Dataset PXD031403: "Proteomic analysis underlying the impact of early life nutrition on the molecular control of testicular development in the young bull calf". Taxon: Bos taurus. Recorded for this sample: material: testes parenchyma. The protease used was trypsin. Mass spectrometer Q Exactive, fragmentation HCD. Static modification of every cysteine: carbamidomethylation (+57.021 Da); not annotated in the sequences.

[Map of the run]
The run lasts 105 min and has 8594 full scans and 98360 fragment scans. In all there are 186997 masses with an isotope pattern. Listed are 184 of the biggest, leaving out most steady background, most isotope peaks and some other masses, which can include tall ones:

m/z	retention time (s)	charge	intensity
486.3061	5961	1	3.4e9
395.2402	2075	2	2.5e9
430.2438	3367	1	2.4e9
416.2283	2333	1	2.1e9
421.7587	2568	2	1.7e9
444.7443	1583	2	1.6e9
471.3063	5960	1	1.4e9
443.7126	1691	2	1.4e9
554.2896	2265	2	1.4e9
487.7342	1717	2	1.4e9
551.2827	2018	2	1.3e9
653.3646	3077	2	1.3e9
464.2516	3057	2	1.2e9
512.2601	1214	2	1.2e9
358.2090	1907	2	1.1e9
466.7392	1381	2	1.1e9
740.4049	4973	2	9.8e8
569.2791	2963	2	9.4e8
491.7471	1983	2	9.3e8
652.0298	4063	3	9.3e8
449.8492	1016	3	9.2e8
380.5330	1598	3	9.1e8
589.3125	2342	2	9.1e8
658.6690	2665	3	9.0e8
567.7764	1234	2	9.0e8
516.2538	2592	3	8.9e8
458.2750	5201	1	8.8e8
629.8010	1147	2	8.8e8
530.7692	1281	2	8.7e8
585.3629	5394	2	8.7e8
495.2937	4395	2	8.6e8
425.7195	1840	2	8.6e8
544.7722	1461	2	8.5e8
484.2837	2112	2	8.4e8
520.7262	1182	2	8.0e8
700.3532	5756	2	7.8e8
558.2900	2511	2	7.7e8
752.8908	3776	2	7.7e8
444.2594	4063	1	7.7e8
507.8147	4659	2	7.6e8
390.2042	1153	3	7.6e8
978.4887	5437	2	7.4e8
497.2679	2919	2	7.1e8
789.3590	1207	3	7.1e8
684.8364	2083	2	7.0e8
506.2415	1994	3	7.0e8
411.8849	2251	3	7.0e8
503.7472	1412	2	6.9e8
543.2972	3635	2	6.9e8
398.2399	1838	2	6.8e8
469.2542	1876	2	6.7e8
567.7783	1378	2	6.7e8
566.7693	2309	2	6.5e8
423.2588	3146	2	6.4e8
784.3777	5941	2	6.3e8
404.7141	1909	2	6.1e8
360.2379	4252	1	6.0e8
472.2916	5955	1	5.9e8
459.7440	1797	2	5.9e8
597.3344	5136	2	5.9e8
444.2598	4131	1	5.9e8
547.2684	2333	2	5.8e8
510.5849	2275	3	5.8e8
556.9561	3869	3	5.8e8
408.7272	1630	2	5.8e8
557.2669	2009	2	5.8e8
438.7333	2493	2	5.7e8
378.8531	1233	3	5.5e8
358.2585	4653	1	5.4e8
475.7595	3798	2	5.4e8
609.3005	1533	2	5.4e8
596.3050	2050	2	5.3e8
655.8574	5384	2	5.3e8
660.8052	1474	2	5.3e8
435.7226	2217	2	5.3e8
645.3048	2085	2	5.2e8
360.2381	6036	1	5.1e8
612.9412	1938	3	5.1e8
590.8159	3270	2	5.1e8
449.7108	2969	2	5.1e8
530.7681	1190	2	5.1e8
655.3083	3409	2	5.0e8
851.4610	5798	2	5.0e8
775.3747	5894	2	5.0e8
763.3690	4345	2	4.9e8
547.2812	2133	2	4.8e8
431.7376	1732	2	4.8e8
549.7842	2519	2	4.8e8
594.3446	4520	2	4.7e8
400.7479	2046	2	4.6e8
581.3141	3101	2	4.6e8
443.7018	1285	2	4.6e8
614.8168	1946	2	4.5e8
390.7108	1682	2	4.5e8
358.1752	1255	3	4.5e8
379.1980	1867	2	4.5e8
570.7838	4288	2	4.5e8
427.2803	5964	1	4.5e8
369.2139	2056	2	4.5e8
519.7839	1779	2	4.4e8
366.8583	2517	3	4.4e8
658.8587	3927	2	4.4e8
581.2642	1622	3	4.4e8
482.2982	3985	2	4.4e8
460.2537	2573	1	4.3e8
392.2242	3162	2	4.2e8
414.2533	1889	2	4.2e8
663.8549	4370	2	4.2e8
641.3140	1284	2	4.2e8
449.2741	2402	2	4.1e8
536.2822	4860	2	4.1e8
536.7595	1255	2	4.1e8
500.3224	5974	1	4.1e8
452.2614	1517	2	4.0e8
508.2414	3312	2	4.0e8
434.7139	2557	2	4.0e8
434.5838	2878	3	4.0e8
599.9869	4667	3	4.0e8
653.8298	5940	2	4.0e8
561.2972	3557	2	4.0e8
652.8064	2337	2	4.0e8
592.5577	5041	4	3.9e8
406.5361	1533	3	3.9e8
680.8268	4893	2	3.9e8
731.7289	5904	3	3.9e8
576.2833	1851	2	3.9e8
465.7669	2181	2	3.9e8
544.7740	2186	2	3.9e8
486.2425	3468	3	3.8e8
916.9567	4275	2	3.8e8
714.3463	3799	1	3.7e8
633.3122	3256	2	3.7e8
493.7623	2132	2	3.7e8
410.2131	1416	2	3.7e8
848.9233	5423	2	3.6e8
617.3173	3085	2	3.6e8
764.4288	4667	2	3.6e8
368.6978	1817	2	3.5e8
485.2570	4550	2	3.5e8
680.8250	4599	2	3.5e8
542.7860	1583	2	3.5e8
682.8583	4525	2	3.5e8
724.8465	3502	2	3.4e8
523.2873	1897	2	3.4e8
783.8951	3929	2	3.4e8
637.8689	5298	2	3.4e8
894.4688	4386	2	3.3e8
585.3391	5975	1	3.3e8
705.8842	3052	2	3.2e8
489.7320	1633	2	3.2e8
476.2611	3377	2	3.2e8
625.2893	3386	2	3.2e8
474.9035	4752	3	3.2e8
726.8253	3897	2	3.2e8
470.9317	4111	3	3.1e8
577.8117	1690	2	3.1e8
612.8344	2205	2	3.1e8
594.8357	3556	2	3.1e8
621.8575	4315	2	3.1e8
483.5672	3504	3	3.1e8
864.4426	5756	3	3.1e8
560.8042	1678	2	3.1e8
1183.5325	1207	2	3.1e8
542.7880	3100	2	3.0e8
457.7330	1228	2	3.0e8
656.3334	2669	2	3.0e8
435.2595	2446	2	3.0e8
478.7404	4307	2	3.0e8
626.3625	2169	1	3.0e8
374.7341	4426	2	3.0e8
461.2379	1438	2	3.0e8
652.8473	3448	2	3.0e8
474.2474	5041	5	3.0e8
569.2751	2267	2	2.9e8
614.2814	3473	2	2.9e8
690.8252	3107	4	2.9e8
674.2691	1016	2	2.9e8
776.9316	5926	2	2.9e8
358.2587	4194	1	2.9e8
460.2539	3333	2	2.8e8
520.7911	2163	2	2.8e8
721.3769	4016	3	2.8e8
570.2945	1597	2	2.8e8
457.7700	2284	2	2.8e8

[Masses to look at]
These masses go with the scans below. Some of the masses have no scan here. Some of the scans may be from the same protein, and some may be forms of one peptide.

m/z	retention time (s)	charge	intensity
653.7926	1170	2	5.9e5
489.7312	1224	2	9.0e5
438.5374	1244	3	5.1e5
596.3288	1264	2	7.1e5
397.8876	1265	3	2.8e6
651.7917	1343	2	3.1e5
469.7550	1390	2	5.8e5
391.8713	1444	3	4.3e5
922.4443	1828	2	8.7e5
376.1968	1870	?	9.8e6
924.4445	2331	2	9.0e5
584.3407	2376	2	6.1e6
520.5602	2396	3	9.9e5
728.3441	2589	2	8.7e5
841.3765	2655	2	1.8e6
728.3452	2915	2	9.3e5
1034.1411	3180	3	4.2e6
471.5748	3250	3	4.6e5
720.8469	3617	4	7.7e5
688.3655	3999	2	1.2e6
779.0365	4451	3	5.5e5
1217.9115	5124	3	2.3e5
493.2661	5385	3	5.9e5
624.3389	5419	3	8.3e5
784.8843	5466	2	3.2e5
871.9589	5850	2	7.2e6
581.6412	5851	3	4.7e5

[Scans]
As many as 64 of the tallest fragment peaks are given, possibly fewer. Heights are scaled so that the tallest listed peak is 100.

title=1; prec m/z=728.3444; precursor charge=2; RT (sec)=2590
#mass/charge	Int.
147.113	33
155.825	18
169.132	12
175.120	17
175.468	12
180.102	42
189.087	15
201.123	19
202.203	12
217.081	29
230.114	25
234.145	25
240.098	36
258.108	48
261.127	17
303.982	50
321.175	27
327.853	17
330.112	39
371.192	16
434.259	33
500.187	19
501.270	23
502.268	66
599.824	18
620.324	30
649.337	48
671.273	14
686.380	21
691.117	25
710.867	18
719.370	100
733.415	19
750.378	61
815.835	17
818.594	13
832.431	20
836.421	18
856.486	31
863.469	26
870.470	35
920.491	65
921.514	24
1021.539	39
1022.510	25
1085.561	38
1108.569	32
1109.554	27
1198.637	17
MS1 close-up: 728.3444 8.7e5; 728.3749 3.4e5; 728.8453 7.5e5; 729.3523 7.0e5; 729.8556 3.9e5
Annotated peaks: y1 +K at 147.113 | y7 at 649.337 | y8 +T at 750.378 | y9 +L at 863.469 | y10 +G at 920.491 | y11 +T at 1021.539 | y12 +S at 1108.569 | b2 +DT at 217.081 | y2-NH3 at 201.123 | y8-CH4SO at 686.380 | y10-CH4SO at 856.486 | y11-H2O²⁺ at 502.268 | b3-H2O at 330.112 | a2 at 189.087 | internal TGA at 230.114
Match: DTMSTGLTGAM(ox)GVAK
Estimated confidence: confident, 99%
Also possible: none found

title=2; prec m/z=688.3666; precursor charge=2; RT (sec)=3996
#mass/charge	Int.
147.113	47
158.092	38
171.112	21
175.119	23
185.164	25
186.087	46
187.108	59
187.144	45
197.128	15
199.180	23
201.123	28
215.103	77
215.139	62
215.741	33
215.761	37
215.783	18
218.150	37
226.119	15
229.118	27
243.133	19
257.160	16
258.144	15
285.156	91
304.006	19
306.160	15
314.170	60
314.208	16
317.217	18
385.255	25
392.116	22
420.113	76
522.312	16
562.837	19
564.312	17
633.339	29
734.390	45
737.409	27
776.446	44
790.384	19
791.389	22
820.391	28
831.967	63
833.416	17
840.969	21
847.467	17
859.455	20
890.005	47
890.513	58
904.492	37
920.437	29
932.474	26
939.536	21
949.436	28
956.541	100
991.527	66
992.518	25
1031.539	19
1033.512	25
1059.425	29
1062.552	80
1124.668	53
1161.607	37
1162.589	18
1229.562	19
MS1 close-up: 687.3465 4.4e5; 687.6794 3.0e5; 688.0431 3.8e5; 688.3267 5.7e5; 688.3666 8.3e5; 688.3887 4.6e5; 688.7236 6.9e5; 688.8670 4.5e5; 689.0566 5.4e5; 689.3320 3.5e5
Annotated peaks: y1 +K at 147.113 | y2 +A at 218.150 | y3 +V at 317.217 | y7 at 633.339 | y8 +T at 734.390 | y9 +L at 847.467 | y10 +G at 904.492 | y11 +S at 991.527 | y12 +A at 1062.552 | y13 +V at 1161.607 | b2 +DV at 215.103 | b3 +V at 314.170 | y2-NH3 at 201.123 | a2 at 187.108 | internal VAS at 258.144
Match: DVVASGLTGAMGVAK
Estimated confidence: confident, 99%
Also possible: none found

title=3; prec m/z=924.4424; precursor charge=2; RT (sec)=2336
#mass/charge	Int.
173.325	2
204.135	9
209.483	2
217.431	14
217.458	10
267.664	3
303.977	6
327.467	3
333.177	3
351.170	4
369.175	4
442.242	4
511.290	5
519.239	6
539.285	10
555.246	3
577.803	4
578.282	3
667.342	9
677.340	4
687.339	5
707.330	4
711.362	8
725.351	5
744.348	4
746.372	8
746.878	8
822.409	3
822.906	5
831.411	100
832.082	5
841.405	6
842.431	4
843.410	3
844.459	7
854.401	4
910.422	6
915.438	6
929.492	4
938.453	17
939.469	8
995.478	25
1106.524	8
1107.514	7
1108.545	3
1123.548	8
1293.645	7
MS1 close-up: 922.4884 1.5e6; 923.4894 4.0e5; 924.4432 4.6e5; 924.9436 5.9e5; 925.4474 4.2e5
Annotated peaks: y2 +GK at 204.135 | y3 +E at 333.177 | y5 +GE at 519.239 | y7 +PA at 687.339 | y8 +G at 744.348 | y9 +P at 841.405 | y10 +P at 938.453 | y11 +G at 995.478 | y12 +Q at 1123.548 | y14 +GI at 1293.645 | y16²⁺ +PT at 746.372 | y18²⁺ +P(ox)G at 831.411 | b6 at 555.246 | b8 +GI at 725.351 | b10 +QG at 910.422 | y12-NH3 at 1106.524 | y18-H2O²⁺ at 822.409 | y18-NH3²⁺ at 822.906 | b8-H2O at 707.330 | prec-H2O²⁺ at 915.438 | internal P(ox)GPT at 369.175 | internal P(ox)GPTGI at 539.285 | y16²⁺ isotope at 746.878
Match: GEP(ox)GPTGIQGPPGPAGEEGK
Estimated confidence: likely, 70%
Also possible: another sequence or form - unlikely, 30%

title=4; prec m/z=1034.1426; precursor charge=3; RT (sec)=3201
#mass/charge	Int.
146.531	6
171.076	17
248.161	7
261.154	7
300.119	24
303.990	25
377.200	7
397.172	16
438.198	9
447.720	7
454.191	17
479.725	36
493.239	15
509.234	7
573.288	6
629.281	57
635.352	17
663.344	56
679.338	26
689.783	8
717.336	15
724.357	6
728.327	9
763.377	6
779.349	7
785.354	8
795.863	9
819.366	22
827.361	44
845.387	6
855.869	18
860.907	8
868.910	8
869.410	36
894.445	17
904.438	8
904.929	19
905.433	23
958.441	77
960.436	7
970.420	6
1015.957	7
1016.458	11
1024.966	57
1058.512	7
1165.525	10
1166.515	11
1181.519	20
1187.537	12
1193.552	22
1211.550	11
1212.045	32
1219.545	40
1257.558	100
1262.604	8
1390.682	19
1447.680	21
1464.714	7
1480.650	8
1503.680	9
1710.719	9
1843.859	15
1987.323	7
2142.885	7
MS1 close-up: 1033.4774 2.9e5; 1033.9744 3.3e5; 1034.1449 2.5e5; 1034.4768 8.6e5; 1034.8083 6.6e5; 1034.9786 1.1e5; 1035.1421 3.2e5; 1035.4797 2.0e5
Annotated peaks: y5 at 573.288 | y7 +SG at 717.336 | y9 +GA at 845.387 | y10 +P(ox) at 958.441 | y10²⁺ at 479.725 | y13 +P(ox)GE at 1257.558 | y13²⁺ at 629.281 | y17²⁺ at 827.361 | y18 +G at 1710.719 | y18²⁺ at 855.869 | y25²⁺ at 1219.545 | b8 at 663.344 | b12 at 1058.512 | b14 +GF at 1262.604 | b15 +Q at 1390.682 | b16 +G at 1447.680 | b20 at 1843.859 | y10-CH4SO at 894.445 | y13-CH4SO at 1193.552 | y25-CH4SO²⁺ at 1187.537 | a8 at 635.352 | internal P(ox)G at 171.076 | internal P(ox)GE at 300.119 | internal PP(ox)GE at 397.172 | internal P(ox)GPPGA at 493.239
Match: GLP(ox)GPPGAP(ox)GPQGFQGPP(ox)GEP(ox)GEP(ox)GASGPM(ox)GPR
Estimated confidence: unlikely, 35%
Also possible: another sequence or form - likely, 65%

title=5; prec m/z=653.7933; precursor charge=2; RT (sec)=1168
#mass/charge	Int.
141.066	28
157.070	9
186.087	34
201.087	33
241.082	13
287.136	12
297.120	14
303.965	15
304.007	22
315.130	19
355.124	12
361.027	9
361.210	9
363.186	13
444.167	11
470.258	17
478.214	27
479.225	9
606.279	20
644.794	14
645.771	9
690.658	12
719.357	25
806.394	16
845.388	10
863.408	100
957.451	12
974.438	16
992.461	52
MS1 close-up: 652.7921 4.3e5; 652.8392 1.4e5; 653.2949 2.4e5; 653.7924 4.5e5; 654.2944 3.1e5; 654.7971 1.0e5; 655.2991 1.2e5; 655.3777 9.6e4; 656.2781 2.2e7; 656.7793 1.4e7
Annotated peaks: y3 +SEK at 363.186 | y4 +D at 478.214 | y5 +Q at 606.279 | y6 +L at 719.357 | y7 +S at 806.394 | y8 +G at 863.408 | y9 +E at 992.461 | b3 +GGA at 186.087 | b4 +E at 315.130 | b5 +E at 444.167 | y8-H2O at 845.388 | y9-H2O at 974.438 | b4-H2O at 297.120 | a4 at 287.136 | prec-H2O²⁺ at 644.794 | internal AE at 201.087
Match: GGAEEGSLQDSEK
Estimated confidence: confident, 99%
Also possible: none found

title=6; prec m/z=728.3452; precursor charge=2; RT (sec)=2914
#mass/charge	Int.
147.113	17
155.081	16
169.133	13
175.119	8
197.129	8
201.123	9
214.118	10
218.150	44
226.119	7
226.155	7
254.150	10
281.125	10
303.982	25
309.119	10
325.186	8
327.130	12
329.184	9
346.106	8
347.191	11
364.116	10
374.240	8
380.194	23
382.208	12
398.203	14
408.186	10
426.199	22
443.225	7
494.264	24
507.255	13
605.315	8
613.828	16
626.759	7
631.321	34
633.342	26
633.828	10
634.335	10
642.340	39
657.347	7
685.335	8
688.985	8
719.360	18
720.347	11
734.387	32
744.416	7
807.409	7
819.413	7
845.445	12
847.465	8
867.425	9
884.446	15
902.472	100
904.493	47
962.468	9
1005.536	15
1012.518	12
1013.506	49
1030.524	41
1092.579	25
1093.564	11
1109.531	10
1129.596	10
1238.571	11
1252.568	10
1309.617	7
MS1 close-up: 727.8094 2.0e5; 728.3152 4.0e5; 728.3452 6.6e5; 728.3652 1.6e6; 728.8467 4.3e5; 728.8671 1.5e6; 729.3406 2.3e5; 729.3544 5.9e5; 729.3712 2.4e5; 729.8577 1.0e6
Annotated peaks: y1 +K at 147.113 | y2 +A at 218.150 | y4 +GV at 374.240 | y7 +GAM at 633.342 | y8 +T at 734.387 | y9 +L at 847.465 | y10 +G at 904.493 | y11 +T at 1005.536 | y12 +S at 1092.579 | b3 +DTM(ox) at 364.116 | y2-NH3 at 201.123 | y11-H2O²⁺ at 494.264 | b3-H2O at 346.106 | internal GLTG at 329.184
Match: DTM(ox)STGLTGAMGVAK
Estimated confidence: confident, 99%
Also possible: none found

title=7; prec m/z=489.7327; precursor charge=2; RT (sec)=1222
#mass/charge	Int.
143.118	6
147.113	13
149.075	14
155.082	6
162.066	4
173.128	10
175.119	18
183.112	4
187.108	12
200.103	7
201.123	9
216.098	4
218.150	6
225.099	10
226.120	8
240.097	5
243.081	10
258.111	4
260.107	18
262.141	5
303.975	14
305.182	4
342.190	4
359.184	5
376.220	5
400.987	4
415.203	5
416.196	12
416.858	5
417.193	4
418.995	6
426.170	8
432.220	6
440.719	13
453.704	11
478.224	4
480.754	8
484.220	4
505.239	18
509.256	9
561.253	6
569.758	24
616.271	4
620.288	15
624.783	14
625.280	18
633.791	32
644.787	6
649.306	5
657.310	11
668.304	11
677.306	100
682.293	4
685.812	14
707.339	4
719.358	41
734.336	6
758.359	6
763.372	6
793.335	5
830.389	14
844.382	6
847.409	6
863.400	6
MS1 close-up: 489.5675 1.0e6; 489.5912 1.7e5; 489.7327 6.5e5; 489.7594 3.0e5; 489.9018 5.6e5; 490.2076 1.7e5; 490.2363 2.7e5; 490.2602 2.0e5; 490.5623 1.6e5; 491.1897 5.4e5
Annotated peaks: y1 +K at 147.113 | y2 +A at 218.150 | y3 +S at 305.182 | y4 +A at 376.220 | y6 +DE at 620.288 | y7 +V at 719.358 | y8 +Q at 847.409 | b2 +MQ at 260.107 | y2-NH3 at 201.123 | y8-NH3 at 830.389 | y8-H2O²⁺ at 415.203 | b2-NH3 at 243.081
Match: MQVDEASAK
Estimated confidence: confident, 99%
Also possible: none found

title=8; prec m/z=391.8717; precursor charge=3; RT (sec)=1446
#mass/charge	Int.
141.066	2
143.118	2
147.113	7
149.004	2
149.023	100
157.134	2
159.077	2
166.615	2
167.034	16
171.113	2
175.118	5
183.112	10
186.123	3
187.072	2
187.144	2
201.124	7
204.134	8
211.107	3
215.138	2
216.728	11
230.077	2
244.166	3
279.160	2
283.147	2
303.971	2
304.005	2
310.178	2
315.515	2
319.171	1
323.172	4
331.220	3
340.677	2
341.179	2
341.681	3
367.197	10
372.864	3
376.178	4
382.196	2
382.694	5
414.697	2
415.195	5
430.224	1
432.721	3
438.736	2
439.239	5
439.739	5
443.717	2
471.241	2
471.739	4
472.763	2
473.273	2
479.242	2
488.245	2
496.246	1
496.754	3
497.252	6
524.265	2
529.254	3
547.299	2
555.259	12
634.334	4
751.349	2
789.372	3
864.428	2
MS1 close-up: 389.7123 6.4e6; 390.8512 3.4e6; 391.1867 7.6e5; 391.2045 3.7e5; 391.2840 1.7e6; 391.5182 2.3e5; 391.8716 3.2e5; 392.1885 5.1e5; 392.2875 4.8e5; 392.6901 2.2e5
Annotated peaks: y1 +K at 147.113 | y2 +Y at 310.178 | y7²⁺ at 472.763 | y7³⁺ at 315.515 | y9³⁺ +GD at 372.864 | b3 +GGD at 230.077 | b7 at 751.349 | b7²⁺ at 376.178 | b8 +L at 864.428 | b8²⁺ at 432.721 | y5-NH3 at 634.334
Match: GGDHRVELYK
Estimated confidence: probable, 90%
Also possible: none found

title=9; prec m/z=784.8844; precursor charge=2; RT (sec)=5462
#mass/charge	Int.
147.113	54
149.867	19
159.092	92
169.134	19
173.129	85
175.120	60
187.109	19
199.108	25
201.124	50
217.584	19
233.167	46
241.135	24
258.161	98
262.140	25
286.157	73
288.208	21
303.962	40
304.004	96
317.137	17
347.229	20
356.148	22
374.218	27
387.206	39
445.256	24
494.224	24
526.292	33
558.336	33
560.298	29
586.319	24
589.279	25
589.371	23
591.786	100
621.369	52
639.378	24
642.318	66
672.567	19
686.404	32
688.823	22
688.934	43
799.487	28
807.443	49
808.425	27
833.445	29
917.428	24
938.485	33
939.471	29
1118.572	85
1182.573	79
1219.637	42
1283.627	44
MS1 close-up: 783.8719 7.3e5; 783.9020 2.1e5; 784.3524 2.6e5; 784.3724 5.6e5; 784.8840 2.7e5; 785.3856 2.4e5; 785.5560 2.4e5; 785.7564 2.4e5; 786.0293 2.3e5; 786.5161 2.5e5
Annotated peaks: y1 +R at 175.120 | y2 +L at 288.208 | y5 +LYG at 621.369 | y7 +GE at 807.443 | y8 +M at 938.485 | y10 +PM(ox) at 1182.573 | y10²⁺ at 591.786 | y11 +T at 1283.627 | y11²⁺ at 642.318 | b2 +WV at 286.157 | b3 +T at 387.206 | y10-CH4SO at 1118.572 | a2 at 258.161 | imm(W) at 159.092
Match: WVTPM(ox)MGELYGLR
Estimated confidence: probable, 95%
Also possible: none found

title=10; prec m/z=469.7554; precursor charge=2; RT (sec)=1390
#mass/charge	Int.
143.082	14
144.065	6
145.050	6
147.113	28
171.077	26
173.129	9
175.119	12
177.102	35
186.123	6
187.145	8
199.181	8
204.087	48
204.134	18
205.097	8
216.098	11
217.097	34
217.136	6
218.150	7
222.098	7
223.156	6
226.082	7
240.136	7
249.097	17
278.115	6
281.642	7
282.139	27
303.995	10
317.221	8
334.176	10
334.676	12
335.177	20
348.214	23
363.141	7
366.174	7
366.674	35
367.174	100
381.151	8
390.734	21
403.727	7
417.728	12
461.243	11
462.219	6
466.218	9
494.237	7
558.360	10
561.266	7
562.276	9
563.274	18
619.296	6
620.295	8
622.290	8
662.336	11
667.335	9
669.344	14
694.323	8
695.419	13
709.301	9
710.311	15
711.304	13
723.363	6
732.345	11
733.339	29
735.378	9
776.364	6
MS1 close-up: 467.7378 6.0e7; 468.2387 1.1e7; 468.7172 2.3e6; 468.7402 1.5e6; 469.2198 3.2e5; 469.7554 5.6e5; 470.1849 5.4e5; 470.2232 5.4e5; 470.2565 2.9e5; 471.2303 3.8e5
Annotated peaks: y1 +K at 147.113 | y2 +G at 204.134 | y3 +I at 317.221 | y5 +IQ at 558.360 | y6 +H at 695.419 | y6²⁺ at 348.214 | b3 +NEH at 381.151 | b4 +I at 494.237 | b5 +Q at 622.290 | b6 +I at 735.378 | y2-H2O at 186.123 | y7-H2O²⁺ at 403.727 | b2-H2O at 226.082 | b3-H2O at 363.141 | a2 at 216.098 | prec-NH3²⁺ at 461.243
Match: NEHIQIGK
Estimated confidence: confident, 99%
Also possible: none found

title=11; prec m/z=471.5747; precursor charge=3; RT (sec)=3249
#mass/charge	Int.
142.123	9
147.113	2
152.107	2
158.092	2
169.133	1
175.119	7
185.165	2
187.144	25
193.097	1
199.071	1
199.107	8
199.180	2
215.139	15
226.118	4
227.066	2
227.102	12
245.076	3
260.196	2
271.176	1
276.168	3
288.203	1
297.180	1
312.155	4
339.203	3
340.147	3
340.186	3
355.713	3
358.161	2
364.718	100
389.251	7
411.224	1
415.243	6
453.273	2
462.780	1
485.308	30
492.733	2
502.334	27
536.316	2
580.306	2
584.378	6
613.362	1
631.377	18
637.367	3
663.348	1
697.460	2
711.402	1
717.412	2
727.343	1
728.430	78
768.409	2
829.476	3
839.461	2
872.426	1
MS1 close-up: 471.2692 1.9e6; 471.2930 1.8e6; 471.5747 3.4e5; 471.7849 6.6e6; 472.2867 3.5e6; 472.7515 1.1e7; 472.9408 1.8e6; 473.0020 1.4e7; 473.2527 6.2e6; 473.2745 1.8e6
Annotated peaks: y1 +R at 175.119 | y2 +I at 288.203 | y4 +YE at 580.306 | y5 +M(ox) at 727.343 | y1-NH3 at 158.092 | y2-NH3 at 271.176 | y5-CH4SO at 663.348
Match: TKDDIIM(ox)YEIR
Estimated confidence: probable, 90%
Also possible: none found
Likely also present: ITPELLTR, 2+, precursor 471.78. Ions: b2 at 215.139 | y2 at 276.168 | y3 at 389.251 | y4 at 502.334 | y5 at 631.377 | y6 at 728.430 | y7 at 829.476

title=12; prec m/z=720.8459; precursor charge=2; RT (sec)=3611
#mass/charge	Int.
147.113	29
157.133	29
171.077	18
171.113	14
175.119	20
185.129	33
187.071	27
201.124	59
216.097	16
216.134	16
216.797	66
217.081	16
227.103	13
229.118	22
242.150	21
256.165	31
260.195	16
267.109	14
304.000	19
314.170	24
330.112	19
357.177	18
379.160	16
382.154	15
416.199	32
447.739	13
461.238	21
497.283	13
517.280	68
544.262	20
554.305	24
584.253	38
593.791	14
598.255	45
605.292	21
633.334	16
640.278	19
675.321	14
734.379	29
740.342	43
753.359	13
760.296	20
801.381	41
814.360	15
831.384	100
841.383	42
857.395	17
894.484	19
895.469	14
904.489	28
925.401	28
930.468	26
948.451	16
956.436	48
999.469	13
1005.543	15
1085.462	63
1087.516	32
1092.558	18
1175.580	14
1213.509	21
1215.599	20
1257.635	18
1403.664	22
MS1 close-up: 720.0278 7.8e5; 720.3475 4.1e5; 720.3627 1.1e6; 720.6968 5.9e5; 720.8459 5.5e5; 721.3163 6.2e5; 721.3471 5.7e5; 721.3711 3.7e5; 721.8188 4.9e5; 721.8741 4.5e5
Annotated peaks: y1 +K at 147.113 | y7 at 633.334 | y8 +T at 734.379 | y10 +GL at 904.489 | y11 +T at 1005.543 | y12 +S at 1092.558 | b2 +DT at 217.081 | y2-NH3 at 201.124 | b3-H2O at 330.112
Match: DTMSTGLTGAMGVAK with an M+1 precursor
Estimated confidence: likely, 80%
Also possible: another sequence or form - unlikely, 20%

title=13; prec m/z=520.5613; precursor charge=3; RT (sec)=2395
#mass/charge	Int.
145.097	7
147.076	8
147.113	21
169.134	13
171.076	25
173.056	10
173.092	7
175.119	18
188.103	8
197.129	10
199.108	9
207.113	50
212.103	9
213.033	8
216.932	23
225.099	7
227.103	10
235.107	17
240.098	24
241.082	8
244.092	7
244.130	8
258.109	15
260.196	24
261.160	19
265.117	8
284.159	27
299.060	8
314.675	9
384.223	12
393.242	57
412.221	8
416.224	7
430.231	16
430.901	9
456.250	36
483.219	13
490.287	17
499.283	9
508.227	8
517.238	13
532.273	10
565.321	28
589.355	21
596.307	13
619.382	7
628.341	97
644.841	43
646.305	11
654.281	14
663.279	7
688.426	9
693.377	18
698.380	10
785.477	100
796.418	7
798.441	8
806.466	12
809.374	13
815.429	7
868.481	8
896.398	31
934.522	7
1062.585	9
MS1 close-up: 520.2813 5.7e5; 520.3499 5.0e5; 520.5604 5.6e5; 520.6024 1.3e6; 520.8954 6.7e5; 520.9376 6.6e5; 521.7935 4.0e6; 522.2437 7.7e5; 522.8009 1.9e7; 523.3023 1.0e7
Annotated peaks: y1 +R at 175.119 | y4 +GWN at 532.273 | y5 +N at 646.305 | y6 +Y at 809.374 | y7 +S at 896.398 | y8²⁺ +H at 517.238 | y10²⁺ +EY at 663.279 | b2 +AY at 235.107 | y8-H2O²⁺ at 508.227 | y10-H2O²⁺ at 654.281 | a2 at 207.113
Match: AYEYHSYNGWNR
Estimated confidence: confident, 99%
Also possible: none found
Likely also present: DGVPEGAQLQGPVHR, 3+, precursor 520.60. Ions: b2 at 173.056 | y5 at 565.321 | y6 at 693.377 | y7 at 806.466 | y8 at 934.522 | y10 at 1062.585

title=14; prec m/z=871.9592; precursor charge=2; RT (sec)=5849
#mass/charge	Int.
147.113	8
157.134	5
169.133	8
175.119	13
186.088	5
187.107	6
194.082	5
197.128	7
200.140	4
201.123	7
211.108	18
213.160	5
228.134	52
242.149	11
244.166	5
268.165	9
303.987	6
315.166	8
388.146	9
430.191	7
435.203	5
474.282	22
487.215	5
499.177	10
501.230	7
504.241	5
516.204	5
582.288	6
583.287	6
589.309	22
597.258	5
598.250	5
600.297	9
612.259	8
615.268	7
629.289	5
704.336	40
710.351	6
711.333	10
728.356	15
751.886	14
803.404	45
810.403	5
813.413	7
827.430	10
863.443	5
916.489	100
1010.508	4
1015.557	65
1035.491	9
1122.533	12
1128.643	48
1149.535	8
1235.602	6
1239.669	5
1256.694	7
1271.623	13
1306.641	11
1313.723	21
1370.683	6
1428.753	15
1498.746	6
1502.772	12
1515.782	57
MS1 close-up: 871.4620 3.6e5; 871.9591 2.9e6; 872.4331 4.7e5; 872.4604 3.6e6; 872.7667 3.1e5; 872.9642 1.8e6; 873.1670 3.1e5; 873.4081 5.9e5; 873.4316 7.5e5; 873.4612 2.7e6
Annotated peaks: y1 +R at 175.119 | y3 +WI at 474.282 | y4 +D at 589.309 | y5 +D at 704.336 | y6 +V at 803.404 | y7 +L at 916.489 | y8 +V at 1015.557 | y9 +L at 1128.643 | y10 +Q at 1256.694 | y11 +G at 1313.723 | y12 +D at 1428.753 | y13 +S at 1515.782 | b2 +VQ at 228.134 | b3 +S at 315.166 | b4 +D at 430.191 | b5 +G at 487.215 | b6 +Q at 615.268 | b7 +L at 728.356 | b8 +V at 827.430 | y10-NH3 at 1239.669 | y13-NH3 at 1498.746 | y14-H2O²⁺ at 813.413 | b2-NH3 at 211.108 | b6-H2O at 597.258 | b6-NH3 at 598.250 | b7-H2O at 710.351 | b7-NH3 at 711.333 | b8-NH3 at 810.403 | a2 at 200.140 | prec-NH3²⁺ at 863.443 | internal GQ at 186.088 | internal LV at 213.160 | internal QL at 242.149 | internal QSDG at 388.146
Match: VQSDGQLVLVDDWIR
Estimated confidence: confident, 99%
Also possible: none found

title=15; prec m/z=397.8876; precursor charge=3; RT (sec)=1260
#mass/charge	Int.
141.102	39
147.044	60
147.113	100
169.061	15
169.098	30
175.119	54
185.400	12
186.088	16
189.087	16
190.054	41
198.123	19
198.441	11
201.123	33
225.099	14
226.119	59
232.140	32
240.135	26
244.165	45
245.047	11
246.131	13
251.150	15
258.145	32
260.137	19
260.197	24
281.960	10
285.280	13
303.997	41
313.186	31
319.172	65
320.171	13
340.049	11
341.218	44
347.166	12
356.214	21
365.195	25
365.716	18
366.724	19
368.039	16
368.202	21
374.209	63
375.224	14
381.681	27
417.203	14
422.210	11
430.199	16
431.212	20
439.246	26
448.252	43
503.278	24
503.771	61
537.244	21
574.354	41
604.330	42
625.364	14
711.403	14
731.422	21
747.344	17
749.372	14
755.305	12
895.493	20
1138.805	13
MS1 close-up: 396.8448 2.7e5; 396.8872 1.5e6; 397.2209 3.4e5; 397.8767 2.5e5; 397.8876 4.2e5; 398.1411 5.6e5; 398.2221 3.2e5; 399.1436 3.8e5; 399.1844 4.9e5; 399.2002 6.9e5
Annotated peaks: y1 +K at 147.113 | y2 +L at 260.197 | y5²⁺ +GAV at 244.165 | y6 +S at 574.354 | y7 +H at 711.403 | y7²⁺ at 356.214 | y9 +PS at 895.493 | y9²⁺ at 448.252 | y11³⁺ +PQ at 374.209 | b2 +AP at 169.098 | b8²⁺ at 381.681 | b9²⁺ +A at 417.203 | y9-H2O²⁺ at 439.246 | y10-H2O²⁺ at 503.278 | y10-NH3²⁺ at 503.771 | a2 at 141.102 | internal GAVL at 341.218 | internal PSHSGA at 537.244
Match: APQPSHSGAVLK
Estimated confidence: confident, 99%
Also possible: none found

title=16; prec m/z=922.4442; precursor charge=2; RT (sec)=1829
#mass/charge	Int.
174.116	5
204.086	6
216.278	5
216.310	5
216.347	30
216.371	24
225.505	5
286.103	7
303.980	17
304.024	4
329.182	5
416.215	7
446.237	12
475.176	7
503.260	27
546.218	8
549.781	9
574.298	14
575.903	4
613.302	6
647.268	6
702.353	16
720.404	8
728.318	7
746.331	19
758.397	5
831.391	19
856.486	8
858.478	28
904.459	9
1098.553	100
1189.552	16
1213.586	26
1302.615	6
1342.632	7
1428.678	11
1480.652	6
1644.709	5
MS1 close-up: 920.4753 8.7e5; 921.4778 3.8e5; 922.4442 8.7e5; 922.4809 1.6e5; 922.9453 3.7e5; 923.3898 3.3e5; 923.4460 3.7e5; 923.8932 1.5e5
Annotated peaks: y4 at 446.237 | y5 +G at 503.260 | y6 +A at 574.298 | y7 +Q at 702.353 | y8 +E at 831.391 | y11 +PGL at 1098.553 | y11²⁺ at 549.781 | y12 +D at 1213.586 | y14 +SQ at 1428.678 | b4 at 329.182 | b5 +S at 416.215 | b8 +SQD at 746.331 | b7-H2O at 613.302 | b8-H2O at 728.318
Match: VTAGSSQDPGLEQAGPSSR
Estimated confidence: confident, 99%
Also possible: none found

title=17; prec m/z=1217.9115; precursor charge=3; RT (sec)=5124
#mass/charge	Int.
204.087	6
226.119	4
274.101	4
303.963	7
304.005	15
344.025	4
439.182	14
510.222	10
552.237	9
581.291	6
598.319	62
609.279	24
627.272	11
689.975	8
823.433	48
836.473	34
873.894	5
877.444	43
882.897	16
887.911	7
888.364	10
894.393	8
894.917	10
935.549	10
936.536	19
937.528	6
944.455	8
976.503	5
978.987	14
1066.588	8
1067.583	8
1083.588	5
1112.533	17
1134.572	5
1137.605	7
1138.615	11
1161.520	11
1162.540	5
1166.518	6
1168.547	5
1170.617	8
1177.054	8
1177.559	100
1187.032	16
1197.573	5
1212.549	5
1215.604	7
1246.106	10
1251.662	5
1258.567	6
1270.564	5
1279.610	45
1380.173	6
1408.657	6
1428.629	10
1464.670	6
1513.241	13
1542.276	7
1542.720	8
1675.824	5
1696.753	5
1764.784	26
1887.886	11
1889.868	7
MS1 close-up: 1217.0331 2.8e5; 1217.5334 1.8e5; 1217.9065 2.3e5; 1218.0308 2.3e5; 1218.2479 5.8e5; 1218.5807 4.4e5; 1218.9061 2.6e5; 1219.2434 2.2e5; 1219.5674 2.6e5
Annotated peaks: y5 at 598.319 | y7 +PQ at 823.433 | y9 +FL at 1083.588 | y10 +S at 1170.617 | y15 at 1675.824 | y18²⁺ +PPS at 978.987 | y21²⁺ +PP(ox)G at 1112.533 | y23²⁺ +P(ox)G at 1197.573 | y24²⁺ +P at 1246.106 | y30²⁺ at 1513.241 | b3 +TGD at 274.101 | b8 at 627.272 | b11 +P(ox)PG at 894.393 | b14 +P(ox)PG at 1161.520 | b15 +P at 1258.567 | b17 +P(ox)G at 1428.629 | b22 at 1889.868 | y5-NH3 at 581.291 | b7-H2O at 552.237 | internal AGP at 226.119
Match: TGDAGPAGP(ox)PGP(ox)PGPP(ox)GPP(ox)GPPSGGYDLSFLPQPPQEK
Estimated confidence: unlikely, 10%
Also possible: TGDAGPAGP(ox)PGPP(ox)GPP(ox)GP(ox)PGPPSGGYDLSFLPQPPQEK - unlikely, 10%; TGDAGPAGPP(ox)GP(ox)PGPP(ox)GP(ox)PGPPSGGYDLSFLPQPPQEK - unlikely, 10%; another sequence or form - likely, 70%
The fragments leave the site open.

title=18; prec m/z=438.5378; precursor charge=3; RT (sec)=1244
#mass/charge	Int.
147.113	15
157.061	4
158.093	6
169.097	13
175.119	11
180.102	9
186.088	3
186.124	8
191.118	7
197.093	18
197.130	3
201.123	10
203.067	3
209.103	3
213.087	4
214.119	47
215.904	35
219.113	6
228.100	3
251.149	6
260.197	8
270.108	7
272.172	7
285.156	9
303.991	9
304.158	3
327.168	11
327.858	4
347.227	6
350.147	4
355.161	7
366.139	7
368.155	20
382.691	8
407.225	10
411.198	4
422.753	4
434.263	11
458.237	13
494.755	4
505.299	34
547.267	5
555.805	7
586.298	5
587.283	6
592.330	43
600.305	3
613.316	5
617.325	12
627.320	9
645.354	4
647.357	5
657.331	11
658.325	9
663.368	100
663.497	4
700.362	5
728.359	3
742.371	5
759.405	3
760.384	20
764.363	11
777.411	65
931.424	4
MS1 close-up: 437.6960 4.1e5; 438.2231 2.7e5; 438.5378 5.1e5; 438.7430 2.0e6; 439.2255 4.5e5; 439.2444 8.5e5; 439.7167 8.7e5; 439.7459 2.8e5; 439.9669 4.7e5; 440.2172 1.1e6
Annotated peaks: y1 +K at 147.113 | y4 +SSH at 458.237 | y5 +E at 587.283 | y6 +A at 658.325 | y9 +GSE at 931.424 | b3 +GPD at 270.108
Match: GPDLGSEAESSHK
Estimated confidence: probable, 90%
Also possible: none found
Likely also present: VNASASSLK, 2+, precursor 438.74. Ions: b2 at 214.119 | y2 at 260.197 | b3 at 285.156 | y4 at 434.263 | y5 at 505.299 | y6 at 592.330 | y7 at 663.368 | y8 at 777.411

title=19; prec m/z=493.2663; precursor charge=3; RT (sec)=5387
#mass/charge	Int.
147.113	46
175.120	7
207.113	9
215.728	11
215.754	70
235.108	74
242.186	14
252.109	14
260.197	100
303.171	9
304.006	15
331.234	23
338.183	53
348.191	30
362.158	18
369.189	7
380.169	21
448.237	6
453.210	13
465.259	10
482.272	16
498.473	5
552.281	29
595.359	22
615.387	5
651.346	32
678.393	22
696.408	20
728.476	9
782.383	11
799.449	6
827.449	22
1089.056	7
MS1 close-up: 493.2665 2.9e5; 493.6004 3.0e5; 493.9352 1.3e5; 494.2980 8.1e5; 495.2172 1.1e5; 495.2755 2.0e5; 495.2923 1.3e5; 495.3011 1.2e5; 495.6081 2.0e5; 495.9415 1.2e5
Annotated peaks: y1 +R at 175.120 | y2 +Y at 338.183 | y3 +D at 453.210 | y4 +V at 552.281 | y5 +V at 651.346 | y6 +M at 782.383 | b3 +RPD at 369.189 | b4 +L at 482.272 | b5 +L at 595.359 | b6 +T at 696.408 | b7 +M at 827.449 | b6-H2O at 678.393 | a7 at 799.449
Match: RPDLLTMVVDYR
Estimated confidence: confident, 99%
Also possible: none found

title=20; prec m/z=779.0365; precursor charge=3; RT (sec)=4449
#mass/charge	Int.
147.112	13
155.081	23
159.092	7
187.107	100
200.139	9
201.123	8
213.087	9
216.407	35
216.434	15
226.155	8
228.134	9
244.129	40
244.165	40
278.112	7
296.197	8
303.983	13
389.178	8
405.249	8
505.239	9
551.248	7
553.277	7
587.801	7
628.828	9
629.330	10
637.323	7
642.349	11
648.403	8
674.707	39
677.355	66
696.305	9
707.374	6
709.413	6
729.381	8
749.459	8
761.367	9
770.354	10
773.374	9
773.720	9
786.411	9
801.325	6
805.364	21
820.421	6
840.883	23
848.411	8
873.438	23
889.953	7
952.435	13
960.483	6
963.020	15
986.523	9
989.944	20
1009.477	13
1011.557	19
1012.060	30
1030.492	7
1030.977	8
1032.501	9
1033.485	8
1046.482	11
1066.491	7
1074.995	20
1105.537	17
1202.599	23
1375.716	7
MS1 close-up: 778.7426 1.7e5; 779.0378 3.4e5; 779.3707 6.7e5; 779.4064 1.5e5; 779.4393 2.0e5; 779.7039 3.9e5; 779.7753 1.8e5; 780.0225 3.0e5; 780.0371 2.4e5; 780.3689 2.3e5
Annotated peaks: y2 +PA at 187.107 | y3 +G at 244.129 | b7 at 801.325 | b13²⁺ at 696.305 | b15²⁺ +FA at 805.364 | b16²⁺ +A at 840.883 | b20²⁺ at 989.944 | b21²⁺ +L at 1046.482 | b22²⁺ +G at 1074.995 | y8-H2O at 637.323 | b19-H2O²⁺ at 952.435 | internal GGI at 228.134
Match: CGPVHYSPEGGIHFAAPSGGLGPA
Estimated confidence: probable, 90%
Also possible: none found

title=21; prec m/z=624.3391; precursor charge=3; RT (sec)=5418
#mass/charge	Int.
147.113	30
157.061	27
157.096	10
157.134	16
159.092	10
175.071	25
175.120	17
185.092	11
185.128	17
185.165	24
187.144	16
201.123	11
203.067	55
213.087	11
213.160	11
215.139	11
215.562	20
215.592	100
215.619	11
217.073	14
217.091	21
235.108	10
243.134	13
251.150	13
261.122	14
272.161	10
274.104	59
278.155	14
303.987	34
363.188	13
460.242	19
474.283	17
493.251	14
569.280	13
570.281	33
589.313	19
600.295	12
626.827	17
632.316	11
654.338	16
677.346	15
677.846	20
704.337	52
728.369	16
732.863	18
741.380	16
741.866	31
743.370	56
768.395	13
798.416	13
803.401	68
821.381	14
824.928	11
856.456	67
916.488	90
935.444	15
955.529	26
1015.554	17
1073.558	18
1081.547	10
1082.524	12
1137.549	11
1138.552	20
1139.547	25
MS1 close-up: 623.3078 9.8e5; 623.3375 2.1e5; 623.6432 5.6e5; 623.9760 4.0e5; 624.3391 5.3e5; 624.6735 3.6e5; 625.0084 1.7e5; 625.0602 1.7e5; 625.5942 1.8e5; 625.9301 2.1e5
Compared with scan 14, the neutral mass is about 128.09 Da heavier. Recurring here: that scan's y1, y3, y4, y5, y6, y7 and y8. Moved by the same mass: scan 14's b6 to 743.370 (b7 here), b7 to 856.456 (b8 here), b8 to 955.529 (b9 here).
Annotated peaks: y1 +R at 175.120 | y3 +WI at 474.283 | y4 +D at 589.313 | y5 +D at 704.337 | y6 +V at 803.401 | y7 +L at 916.488 | y8 +V at 1015.554 | b7 at 743.370 | b8 +L at 856.456 | b9 +V at 955.529 | b7-H2O²⁺ at 363.188 | imm(W) at 159.092
Match: KVQSDGQLVLVDDWIR
Estimated confidence: confident, 99%
Also possible: none found

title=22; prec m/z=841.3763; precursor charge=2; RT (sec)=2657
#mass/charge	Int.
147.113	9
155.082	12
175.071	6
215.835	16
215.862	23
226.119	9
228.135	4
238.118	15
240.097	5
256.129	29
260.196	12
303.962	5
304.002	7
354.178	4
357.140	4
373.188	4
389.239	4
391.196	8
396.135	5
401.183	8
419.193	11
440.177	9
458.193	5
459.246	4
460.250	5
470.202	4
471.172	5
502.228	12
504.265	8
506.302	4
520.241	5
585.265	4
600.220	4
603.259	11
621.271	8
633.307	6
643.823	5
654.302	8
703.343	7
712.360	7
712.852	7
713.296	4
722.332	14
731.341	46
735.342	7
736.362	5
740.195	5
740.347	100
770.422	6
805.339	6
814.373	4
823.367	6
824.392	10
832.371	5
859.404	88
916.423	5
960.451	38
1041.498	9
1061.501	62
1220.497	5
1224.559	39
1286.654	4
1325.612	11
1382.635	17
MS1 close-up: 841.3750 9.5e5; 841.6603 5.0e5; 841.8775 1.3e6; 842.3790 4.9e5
Annotated peaks: y1 +K at 147.113 | y2 +L at 260.196 | y3 +E at 389.239 | y4 +D at 504.265 | y5 +E at 633.307 | y7 +PE at 859.404 | y8 +T at 960.451 | y9 +T at 1061.501 | y10 +Y at 1224.559 | y11 +T at 1325.612 | y12 +G at 1382.635 | y13²⁺ +P at 740.347 | b4 at 357.140 | b5 +T at 458.193 | y11-H2O²⁺ at 654.302 | y13-H2O²⁺ at 731.341 | b5-H2O at 440.177 | b8-H2O at 805.339 | a2 at 175.071 | prec-H2O²⁺ at 832.371 | internal PG at 155.082 | internal PGT-H2O at 238.118 | internal PGT at 256.129 | internal PGTY at 419.193 | internal PEED at 471.172 | internal PGTYT at 520.241 | internal PEEDEL at 713.296
Match: DSPGTYTTPEEDELK
Estimated confidence: confident, 99%
Also possible: none found

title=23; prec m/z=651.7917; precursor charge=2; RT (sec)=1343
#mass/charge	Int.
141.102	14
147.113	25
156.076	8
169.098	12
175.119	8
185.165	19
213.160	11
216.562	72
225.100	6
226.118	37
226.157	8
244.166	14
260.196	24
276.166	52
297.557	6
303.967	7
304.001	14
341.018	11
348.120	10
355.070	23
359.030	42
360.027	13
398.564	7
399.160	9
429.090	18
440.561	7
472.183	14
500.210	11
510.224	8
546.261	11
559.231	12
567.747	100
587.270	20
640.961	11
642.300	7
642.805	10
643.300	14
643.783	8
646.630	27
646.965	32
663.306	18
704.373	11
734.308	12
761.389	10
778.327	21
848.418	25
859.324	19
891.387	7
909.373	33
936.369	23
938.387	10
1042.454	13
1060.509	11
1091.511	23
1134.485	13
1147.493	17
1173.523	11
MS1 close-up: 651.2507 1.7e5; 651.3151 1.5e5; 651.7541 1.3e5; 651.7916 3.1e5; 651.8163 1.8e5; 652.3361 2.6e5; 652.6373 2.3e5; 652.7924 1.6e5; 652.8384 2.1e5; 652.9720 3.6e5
Annotated peaks: nothing assigned
Match: unassigned

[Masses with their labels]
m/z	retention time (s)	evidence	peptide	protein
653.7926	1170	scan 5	GGAEEGSLQDSEK	PEAK1
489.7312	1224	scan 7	MQVDEASAK	HIRIP3
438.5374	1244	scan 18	GPDLGSEAESSHK	PEAK1
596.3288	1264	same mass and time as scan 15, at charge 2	APQPSHSGAVLK	MAVS
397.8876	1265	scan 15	APQPSHSGAVLK	MAVS
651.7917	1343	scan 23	no label	-
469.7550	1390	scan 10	NEHIQIGK	DNAJC10
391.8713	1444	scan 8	GGDHRVELYK	ABHD12
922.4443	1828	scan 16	VTAGSSQDPGLEQAGPSSR	USP11
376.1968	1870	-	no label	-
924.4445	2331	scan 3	GEP(ox)GPTGIQGPPGPAGEEGK (uncertain)	COL1A1, if the peptide is right
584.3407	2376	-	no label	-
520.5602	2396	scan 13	AYEYHSYNGWNR	DNAJC10
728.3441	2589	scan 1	DTMSTGLTGAM(ox)GVAK	PLIN4
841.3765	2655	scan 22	DSPGTYTTPEEDELK	MAVS
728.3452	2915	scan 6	DTM(ox)STGLTGAMGVAK	PLIN4
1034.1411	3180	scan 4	GLP(ox)GPPGAP(ox)GPQGFQGPP(ox)GEP(ox)GEP(ox)GASGPM(ox)GPR (only a guess)	COL1A1, if the peptide is right
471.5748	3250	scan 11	TKDDIIM(ox)YEIR	SAMM50
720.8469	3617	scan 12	DTMSTGLTGAMGVAK with an M+1 precursor (uncertain)	PLIN4, if the peptide is right
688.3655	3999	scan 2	DVVASGLTGAMGVAK	PLIN4
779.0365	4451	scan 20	CGPVHYSPEGGIHFAAPSGGLGPA	NME6
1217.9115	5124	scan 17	TGDAGPAGP(ox)PGP(ox)PGPP(ox)GPP(ox)GPPSGGYDLSFLPQPPQEK (only a guess)	COL1A1, if the peptide is right
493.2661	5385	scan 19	RPDLLTMVVDYR	PEA15
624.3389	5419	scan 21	KVQSDGQLVLVDDWIR	DHX9
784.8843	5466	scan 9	WVTPM(ox)MGELYGLR	NDUFA13
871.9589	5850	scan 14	VQSDGQLVLVDDWIR	DHX9
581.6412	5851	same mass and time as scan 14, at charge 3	VQSDGQLVLVDDWIR	DHX9

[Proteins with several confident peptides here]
- Scans 1, 2 and 6: 2 peptides of Perilipin-4 (PLIN4, A0A3Q1LS93). These scans cover residues 467-481 and 830-844 of its 1707 residues. Scan 12 may belong here too.
- Scans 5 and 18: 2 peptides of Inactive tyrosine-protein kinase PEAK1 (PEAK1, E1B8H0). These scans cover residues 1019-1031 and 1434-1446 of its 1747 residues.
- Scans 10 and 13: 2 peptides of DnaJ homolog subfamily C member 10 (DNAJC10, F1N151). These scans cover residues 393-400 and 644-655 of its 793 residues.
- Scans 14 and 21: 2 peptides of ATP-dependent RNA helicase A (DHX9, Q28141). These scans cover residues 1071-1086 of its 1287 residues.
- Scans 15 and 22: 2 peptides of Mitochondrial antiviral-signaling protein (MAVS, A0A3Q1MIH6). These scans cover residues 255-266 and 565-579 of its 615 residues.